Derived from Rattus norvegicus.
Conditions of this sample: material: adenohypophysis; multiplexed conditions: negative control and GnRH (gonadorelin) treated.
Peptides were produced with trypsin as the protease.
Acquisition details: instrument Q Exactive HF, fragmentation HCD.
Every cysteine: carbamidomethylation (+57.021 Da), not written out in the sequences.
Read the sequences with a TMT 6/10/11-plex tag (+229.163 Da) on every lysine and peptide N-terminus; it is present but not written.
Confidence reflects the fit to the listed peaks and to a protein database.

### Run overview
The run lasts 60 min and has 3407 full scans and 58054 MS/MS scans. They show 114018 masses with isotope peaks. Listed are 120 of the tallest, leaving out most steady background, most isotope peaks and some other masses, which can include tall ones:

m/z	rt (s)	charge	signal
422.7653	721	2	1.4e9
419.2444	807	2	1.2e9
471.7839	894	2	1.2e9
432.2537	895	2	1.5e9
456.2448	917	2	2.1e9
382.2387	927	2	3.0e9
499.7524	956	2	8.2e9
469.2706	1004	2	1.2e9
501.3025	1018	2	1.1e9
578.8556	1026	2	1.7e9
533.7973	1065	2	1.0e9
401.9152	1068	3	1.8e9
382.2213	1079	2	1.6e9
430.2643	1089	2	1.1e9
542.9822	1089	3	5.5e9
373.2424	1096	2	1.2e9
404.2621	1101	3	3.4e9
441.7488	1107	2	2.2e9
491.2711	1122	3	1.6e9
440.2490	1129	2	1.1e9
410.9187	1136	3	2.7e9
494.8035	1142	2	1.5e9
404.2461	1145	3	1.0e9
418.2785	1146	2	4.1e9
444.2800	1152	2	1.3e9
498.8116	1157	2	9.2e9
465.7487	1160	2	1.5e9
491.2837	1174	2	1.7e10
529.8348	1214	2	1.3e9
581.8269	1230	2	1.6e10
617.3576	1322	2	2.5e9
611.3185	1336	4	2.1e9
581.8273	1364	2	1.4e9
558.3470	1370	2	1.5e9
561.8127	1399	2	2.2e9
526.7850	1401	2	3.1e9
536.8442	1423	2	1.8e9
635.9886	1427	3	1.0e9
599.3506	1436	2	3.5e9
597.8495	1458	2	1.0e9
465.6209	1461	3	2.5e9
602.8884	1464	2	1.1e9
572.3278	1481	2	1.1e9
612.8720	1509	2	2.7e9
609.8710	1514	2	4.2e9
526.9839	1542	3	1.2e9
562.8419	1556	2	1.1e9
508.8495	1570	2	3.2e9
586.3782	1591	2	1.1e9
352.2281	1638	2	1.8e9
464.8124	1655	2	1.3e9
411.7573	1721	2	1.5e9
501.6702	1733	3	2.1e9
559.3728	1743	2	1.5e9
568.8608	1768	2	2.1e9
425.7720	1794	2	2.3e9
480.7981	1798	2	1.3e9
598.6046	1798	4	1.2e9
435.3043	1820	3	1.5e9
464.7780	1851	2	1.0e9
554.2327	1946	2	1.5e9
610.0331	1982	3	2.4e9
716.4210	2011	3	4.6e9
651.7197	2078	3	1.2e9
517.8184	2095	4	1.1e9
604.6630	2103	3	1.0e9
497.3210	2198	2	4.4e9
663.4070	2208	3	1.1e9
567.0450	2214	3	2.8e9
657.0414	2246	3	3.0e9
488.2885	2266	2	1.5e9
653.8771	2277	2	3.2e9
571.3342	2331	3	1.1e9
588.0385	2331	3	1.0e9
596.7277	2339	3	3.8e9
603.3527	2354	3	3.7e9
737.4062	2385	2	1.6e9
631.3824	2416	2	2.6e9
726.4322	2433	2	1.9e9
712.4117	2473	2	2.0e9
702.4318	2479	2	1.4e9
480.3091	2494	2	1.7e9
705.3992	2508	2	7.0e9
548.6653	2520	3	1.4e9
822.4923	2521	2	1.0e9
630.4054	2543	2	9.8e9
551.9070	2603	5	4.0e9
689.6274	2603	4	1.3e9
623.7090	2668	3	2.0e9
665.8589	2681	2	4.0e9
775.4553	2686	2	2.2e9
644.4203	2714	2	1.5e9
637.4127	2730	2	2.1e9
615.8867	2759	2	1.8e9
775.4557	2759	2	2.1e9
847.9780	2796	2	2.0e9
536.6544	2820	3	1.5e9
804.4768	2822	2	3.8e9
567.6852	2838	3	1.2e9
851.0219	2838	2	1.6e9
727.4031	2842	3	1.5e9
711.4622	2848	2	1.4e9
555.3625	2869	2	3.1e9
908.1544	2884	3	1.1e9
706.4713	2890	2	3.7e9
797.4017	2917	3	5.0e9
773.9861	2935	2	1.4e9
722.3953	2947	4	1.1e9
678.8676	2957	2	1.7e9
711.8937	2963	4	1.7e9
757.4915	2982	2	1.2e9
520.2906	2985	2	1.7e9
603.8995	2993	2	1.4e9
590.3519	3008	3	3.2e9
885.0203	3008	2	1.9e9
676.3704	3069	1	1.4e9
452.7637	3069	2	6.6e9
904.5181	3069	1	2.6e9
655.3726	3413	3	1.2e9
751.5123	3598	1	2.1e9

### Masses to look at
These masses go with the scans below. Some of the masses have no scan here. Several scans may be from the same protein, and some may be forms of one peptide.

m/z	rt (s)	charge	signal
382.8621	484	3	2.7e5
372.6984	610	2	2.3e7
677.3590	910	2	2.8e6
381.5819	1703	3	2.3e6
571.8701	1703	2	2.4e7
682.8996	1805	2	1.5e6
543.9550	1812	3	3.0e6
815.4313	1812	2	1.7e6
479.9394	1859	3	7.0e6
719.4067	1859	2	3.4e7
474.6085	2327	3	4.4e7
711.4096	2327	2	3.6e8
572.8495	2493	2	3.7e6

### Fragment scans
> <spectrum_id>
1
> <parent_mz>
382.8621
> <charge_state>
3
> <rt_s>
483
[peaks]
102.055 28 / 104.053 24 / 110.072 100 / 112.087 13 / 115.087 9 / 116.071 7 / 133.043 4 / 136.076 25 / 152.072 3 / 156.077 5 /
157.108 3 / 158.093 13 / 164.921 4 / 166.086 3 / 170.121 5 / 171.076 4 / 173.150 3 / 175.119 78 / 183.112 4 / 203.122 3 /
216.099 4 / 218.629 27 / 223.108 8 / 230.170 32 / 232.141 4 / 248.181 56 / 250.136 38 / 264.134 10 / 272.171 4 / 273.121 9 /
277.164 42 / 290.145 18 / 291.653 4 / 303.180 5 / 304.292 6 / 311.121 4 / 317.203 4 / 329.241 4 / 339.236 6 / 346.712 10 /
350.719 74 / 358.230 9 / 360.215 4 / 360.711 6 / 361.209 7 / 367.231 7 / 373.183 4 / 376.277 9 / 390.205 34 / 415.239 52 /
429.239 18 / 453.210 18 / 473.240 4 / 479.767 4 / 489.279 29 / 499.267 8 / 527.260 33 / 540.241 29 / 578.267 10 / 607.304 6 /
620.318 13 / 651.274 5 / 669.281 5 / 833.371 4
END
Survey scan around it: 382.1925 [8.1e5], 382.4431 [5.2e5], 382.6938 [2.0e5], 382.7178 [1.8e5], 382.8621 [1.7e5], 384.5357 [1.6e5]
Fragment ions: y1 at 175.119, y2 at 303.180, y4 at 489.279, y5 at 620.318, b1 at 390.205, b2 at 527.260, b2++ at 264.134, y1-H2O at 157.108, y1-NH3 at 158.093, y3-NH3 at 373.183, a2 at 499.267, immonium M at 104.053, immonium H at 110.072, immonium R-NH3 at 112.087, immonium C(cam) at 133.043, cleaved tag at 230.170
Leading candidate: CHMVSQR
Probability: 95%
Source protein: Ciliary rootlet coiled-coil, rootletin family member 2 (Crocc2, A0A8I6ABS7)

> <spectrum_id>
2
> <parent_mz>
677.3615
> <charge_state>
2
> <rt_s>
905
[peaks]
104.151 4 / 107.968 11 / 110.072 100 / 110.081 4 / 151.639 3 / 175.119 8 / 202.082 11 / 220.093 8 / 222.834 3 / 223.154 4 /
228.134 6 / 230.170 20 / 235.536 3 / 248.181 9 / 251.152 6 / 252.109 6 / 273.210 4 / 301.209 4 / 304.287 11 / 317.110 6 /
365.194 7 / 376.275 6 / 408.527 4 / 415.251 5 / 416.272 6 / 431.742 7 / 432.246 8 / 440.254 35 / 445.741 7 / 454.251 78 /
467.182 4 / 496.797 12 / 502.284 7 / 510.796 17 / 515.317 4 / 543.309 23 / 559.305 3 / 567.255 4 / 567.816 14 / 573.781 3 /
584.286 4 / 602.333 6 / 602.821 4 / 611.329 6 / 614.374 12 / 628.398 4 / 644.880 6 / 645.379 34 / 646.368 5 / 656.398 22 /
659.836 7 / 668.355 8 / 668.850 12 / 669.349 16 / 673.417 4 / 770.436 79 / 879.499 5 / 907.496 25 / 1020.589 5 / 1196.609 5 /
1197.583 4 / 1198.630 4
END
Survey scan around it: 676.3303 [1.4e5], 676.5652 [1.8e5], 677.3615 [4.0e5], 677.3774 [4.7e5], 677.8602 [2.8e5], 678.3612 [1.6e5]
Fragment ions: y2 at 220.093, y5 at 584.286, b1 at 301.209, b2 at 415.251, b3 at 543.309, b4 at 656.398, b5 at 770.436, b6 at 907.496, b6++ at 454.251, b7 at 1020.589, b7++ at 510.796, b8++ at 567.816, b9++ at 611.329, y2-H2O at 202.082, y3-NH3 at 317.110, y5-NH3 at 567.255, b6-NH3++ at 445.741, b7-NH3++ at 502.284, b8-NH3++ at 559.305, b9-H2O++ at 602.333, b9-NH3++ at 602.821, a1 at 273.210, a3 at 515.317, a4 at 628.398, a6 at 879.499, precursor-H2O++ at 668.355, precursor-NH3++ at 668.850, HI-CO internal at 223.154, IN internal at 228.134, HI internal at 251.152, NH internal at 252.109, INH internal at 365.194, immonium H at 110.072, cleaved tag at 230.170, precursor-NH3++ iso1 at 669.349
Leading candidate: ANQINHINSN
Probability: 99%
Source protein: Integrator complex subunit 6 (Ints6, A0A8I6AP01)

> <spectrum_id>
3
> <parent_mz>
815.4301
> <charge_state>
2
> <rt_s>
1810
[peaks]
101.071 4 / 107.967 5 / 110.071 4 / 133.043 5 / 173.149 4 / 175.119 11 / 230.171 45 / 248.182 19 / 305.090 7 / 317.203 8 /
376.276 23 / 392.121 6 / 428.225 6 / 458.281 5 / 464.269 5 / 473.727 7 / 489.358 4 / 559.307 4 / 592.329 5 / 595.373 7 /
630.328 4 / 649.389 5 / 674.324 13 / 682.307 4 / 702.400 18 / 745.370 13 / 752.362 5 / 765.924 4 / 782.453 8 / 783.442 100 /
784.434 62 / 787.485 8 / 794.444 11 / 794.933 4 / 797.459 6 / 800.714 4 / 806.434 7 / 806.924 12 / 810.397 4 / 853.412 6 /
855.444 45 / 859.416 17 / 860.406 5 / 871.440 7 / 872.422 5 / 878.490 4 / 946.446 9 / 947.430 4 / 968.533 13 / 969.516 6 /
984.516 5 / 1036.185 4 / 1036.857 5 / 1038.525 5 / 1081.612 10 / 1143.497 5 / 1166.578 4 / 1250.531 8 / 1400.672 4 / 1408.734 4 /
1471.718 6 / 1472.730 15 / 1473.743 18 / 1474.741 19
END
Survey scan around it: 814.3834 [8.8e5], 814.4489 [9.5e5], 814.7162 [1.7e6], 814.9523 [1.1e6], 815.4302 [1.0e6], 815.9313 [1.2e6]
Fragment ions: y1 at 376.276, y2 at 489.358, y3 at 649.389, y5 at 878.490, y6 at 1038.525, y7 at 1166.578, b1 at 317.203, b2 at 464.269, b3 at 592.329, b4 at 752.362, b5 at 853.412, precursor-H2O++ at 806.434, precursor-NH3++ at 806.924, immonium Q at 101.071, immonium C(cam) at 133.043, cleaved tag at 230.171
Leading candidate: SFQCTQCLK
Probability: 90%
Source protein: Zinc finger protein 319 (Zfp319, D4AEC6)

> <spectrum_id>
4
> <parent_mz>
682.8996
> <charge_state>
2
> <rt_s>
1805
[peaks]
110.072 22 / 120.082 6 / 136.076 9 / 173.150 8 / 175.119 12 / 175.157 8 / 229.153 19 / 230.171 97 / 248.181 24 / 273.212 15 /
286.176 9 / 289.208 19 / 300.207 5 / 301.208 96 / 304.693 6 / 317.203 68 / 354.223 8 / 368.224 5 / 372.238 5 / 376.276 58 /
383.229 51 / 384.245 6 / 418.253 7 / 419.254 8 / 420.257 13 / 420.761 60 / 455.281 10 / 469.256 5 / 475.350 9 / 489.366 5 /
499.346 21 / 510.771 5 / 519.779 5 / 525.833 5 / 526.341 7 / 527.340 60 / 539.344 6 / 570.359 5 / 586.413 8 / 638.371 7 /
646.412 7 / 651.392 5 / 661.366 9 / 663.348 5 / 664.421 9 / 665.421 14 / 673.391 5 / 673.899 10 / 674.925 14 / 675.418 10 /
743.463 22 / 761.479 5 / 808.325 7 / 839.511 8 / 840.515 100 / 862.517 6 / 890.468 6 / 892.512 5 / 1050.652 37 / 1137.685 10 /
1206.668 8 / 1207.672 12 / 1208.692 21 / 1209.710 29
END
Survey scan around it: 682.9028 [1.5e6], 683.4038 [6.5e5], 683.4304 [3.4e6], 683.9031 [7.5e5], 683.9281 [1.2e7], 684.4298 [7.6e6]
Fragment ions: y1 at 376.276, y2 at 475.350, y5 at 761.479, y6 at 862.517, b1 at 317.203, b6 at 890.468, y5-H2O at 743.463, y5-H2O++ at 372.238, a1 at 289.208, precursor-H2O++ at 673.899, cleaved tag at 230.171
Leading candidate: SWTSAQVK
Probability: 99%
Source protein: Receptor (chemosensory) transporter protein 4 (Rtp4, A0ABK0KWB4)

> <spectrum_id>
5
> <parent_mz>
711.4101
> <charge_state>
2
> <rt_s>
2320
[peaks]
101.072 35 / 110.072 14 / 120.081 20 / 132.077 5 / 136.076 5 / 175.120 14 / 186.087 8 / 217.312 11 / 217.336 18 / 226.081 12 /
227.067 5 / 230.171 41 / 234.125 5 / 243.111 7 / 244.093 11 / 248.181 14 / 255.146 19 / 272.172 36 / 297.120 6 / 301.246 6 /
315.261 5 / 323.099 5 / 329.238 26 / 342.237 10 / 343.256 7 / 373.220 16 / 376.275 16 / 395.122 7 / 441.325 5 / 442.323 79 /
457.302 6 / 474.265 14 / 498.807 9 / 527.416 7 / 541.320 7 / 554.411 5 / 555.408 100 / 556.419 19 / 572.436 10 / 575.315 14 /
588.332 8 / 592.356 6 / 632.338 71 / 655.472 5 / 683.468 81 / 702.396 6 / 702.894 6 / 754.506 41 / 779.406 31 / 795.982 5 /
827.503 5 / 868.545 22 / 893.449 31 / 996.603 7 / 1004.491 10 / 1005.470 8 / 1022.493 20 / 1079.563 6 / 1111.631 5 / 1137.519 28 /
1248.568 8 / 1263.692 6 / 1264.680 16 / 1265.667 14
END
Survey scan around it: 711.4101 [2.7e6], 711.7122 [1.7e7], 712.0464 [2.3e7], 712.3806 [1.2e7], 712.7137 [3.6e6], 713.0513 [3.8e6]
Fragment ions: y1 at 376.275, y3 at 592.356, y7 at 1079.563, b1 at 343.256, b2 at 457.302, b3 at 588.332, y3-NH3 at 575.315, y6-H2O++ at 474.265, a1 at 315.261, precursor-H2O++ at 702.396, precursor-NH3++ at 702.894, cleaved tag at 230.171
Leading candidate: LNMELSEK
Probability: 90%
Source protein: Endoplasmic reticulum resident protein 29 (Erp29, P52555)
Another precursor seems to contribute: VLIQANQDENFGTTTPR [z=3] - y1 at 175.120, y2 at 272.172, y3 at 373.220, b2 at 442.323, b3 at 555.408, y6 at 632.338, b4 at 683.468, b5 at 754.506, y7 at 779.406, b6 at 868.545, y8 at 893.449, b7 at 996.603, y9 at 1022.493, b8 at 1111.631, y10 at 1137.519

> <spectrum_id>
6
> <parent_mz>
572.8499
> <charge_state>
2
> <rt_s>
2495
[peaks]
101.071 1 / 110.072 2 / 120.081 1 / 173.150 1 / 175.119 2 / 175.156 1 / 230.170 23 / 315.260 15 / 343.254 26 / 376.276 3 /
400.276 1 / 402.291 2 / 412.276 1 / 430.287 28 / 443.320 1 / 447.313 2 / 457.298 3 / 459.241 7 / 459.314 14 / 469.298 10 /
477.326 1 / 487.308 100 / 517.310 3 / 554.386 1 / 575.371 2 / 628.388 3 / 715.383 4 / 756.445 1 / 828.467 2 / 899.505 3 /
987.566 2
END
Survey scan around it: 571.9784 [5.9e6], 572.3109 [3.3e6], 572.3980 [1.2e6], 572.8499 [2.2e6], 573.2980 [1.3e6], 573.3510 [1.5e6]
Fragment ions: y1 at 175.119, y4 at 517.310, b2 at 400.276, b4 at 628.388, b5 at 756.445, immonium Q at 101.071, cleaved tag at 230.170
Leading candidate: GLLDQLTR
Probability: 90%
Source protein: a variant or close relative of Integrator complex subunit 6 (Ints6, A0A8I6AP01)

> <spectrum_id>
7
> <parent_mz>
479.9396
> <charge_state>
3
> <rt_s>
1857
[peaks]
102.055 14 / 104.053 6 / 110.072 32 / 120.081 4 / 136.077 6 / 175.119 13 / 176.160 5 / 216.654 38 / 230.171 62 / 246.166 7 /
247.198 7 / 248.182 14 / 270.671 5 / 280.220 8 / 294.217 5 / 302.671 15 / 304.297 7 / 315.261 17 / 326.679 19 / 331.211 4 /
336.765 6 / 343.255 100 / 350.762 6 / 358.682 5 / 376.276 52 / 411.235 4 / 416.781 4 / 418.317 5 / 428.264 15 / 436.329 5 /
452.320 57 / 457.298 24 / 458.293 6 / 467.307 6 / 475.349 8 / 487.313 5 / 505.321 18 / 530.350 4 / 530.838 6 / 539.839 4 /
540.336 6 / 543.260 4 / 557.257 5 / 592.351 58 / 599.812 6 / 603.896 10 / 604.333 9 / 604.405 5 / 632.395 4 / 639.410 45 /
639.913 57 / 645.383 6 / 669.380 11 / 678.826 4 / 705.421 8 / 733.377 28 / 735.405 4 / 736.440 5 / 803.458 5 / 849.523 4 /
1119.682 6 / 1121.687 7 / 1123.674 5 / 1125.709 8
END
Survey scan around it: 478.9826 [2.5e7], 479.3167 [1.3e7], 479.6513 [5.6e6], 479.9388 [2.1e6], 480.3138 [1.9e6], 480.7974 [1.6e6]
Compared with scan 5, the neutral mass is about 15.99 Da heavier. Recurring here: that scan's b1, b2, y1 and y3. Shifted by that mass: scan 5's b3 to 604.333.
Fragment ions: y1 at 376.276, y2 at 505.321, y3 at 592.351, b1 at 343.255, b2 at 457.298, b3 at 604.333, b4 at 733.377, y2-H2O at 487.313, b3-CH4SO at 540.336, b4-CH4SO at 669.380, a1 at 315.261, immonium E at 102.055, immonium M at 104.053, cleaved tag at 230.171
Leading candidate: LNM[Oxidation]ELSEK
Probability: 99%
Source protein: Endoplasmic reticulum resident protein 29 (Erp29, P52555)

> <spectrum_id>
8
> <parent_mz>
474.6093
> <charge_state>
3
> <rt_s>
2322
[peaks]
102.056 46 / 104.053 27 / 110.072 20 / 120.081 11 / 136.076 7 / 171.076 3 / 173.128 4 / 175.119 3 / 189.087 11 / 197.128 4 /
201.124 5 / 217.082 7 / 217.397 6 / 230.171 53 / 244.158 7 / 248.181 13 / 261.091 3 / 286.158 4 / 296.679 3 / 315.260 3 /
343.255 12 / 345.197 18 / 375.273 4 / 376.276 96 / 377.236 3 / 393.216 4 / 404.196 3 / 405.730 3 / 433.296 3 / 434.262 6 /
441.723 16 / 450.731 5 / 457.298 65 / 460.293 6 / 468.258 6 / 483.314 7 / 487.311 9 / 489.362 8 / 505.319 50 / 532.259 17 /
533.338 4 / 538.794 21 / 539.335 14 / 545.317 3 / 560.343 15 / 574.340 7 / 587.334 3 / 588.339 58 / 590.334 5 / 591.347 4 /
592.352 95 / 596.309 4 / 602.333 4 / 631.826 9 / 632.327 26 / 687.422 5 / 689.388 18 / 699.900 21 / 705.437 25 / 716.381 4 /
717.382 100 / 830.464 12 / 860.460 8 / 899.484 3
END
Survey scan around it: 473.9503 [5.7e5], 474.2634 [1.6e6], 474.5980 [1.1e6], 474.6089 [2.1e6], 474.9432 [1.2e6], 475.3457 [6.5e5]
Same neutral mass as scan 5, at another charge and at about the same time. The peaks in common include that scan's b1, b2, b3, y1 and y3.
Fragment ions: y1 at 376.276, y2 at 505.319, y3 at 592.352, y3++ at 296.679, y4 at 705.437, b1 at 343.255, b2 at 457.298, b3 at 588.339, b4 at 717.382, b5 at 830.464, y2-H2O at 487.311, y2-H2O++ at 244.158, y3-H2O at 574.340, y4-H2O at 687.422, b6-H2O at 899.484, a1 at 315.260, a3 at 560.343, a4 at 689.388, LS-CO internal at 173.128, SE-CO internal at 189.087, LS internal at 201.124, SE internal at 217.082, ME internal at 261.091, immonium E at 102.056, immonium M at 104.053, cleaved tag at 230.171
Leading candidate: LNMELSEK
Probability: 99%
Source protein: Endoplasmic reticulum resident protein 29 (Erp29, P52555)

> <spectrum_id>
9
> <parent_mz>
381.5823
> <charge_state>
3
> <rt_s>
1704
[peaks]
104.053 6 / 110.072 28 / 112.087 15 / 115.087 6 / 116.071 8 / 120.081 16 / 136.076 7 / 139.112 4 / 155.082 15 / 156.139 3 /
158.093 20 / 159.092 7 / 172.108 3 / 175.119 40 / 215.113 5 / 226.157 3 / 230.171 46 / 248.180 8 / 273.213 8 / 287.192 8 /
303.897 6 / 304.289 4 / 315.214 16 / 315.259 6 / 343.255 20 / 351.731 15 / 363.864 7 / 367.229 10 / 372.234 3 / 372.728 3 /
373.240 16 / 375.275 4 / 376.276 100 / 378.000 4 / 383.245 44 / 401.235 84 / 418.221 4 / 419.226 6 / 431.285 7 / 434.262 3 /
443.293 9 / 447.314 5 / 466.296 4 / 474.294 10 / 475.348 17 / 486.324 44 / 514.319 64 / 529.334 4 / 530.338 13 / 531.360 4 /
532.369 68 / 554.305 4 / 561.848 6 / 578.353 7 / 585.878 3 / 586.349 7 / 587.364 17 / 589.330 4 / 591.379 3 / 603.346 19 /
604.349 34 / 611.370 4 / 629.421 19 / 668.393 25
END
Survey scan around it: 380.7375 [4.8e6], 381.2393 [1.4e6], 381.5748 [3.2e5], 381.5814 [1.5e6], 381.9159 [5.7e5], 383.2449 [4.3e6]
Fragment ions: y1 at 376.276, y2 at 475.348, y3 at 532.369, y4 at 629.421, y4++ at 315.214, b1 at 287.192, b2 at 401.235, b3 at 514.319, b4 at 611.370, b5 at 668.393, a2 at 373.240, a3 at 486.324, PG internal at 155.082, cleaved tag at 230.171
Leading candidate: GNLPGVK
Probability: 99%
Source protein: Prolyl 4-hydroxylase subunit alpha-1 (P4ha1, P54001)

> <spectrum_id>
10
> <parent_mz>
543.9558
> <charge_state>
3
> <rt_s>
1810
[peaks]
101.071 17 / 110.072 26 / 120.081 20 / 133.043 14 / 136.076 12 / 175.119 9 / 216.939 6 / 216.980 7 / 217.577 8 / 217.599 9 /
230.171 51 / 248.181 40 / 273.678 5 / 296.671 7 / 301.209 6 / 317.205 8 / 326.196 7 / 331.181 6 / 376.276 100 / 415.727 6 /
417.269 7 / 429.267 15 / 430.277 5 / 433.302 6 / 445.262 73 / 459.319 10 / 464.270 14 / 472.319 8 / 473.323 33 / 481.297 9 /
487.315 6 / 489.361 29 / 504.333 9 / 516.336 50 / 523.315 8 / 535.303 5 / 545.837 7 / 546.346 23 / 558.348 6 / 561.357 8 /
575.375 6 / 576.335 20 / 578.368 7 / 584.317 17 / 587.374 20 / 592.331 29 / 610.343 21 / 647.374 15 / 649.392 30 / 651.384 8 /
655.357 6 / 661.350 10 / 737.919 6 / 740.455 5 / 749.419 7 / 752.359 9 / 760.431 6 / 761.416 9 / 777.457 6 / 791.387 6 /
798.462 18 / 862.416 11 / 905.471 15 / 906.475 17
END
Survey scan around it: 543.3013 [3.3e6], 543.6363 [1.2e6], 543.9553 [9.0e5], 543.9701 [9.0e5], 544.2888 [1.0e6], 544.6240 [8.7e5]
Same neutral mass as scan 3, in a different charge state and at about the same time. Recurring here: scan 3's b1, b2, b3, b4, y1, y2 and y3.
Fragment ions: y1 at 376.276, y2 at 489.361, y3 at 649.392, y4 at 777.457, b1 at 317.205, b2 at 464.270, b3 at 592.331, b4 at 752.359, y4-NH3 at 760.431, immonium Q at 101.071, immonium F at 120.081, immonium C(cam) at 133.043, cleaved tag at 230.171
Leading candidate: SFQCTQCLK
Probability: 99%
Source protein: Zinc finger protein 319 (Zfp319, D4AEC6)

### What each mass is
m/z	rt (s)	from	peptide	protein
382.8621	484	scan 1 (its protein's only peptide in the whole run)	CHMVSQR	Crocc2 (rests on one peptide)
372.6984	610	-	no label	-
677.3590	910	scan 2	ANQINHINSN	Ints6
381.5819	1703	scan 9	GNLPGVK	P4ha1
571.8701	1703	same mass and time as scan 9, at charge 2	GNLPGVK	P4ha1
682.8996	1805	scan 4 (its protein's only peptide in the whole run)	SWTSAQVK	Rtp4 (rests on one peptide)
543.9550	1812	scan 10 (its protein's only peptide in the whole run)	SFQCTQCLK	Zfp319 (rests on one peptide)
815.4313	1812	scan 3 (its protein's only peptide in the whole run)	SFQCTQCLK	Zfp319 (rests on one peptide)
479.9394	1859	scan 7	LNM[Oxidation]ELSEK	Erp29
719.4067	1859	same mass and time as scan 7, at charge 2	LNM[Oxidation]ELSEK	Erp29
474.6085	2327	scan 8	LNMELSEK	Erp29
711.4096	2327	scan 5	LNMELSEK	Erp29
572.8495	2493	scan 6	GLLDQLTR	a variant or close relative of Ints6

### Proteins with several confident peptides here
- Scans 2 and 6: 2 peptides of Integrator complex subunit 6 (Ints6, A0A8I6AP01) or of its close relatives.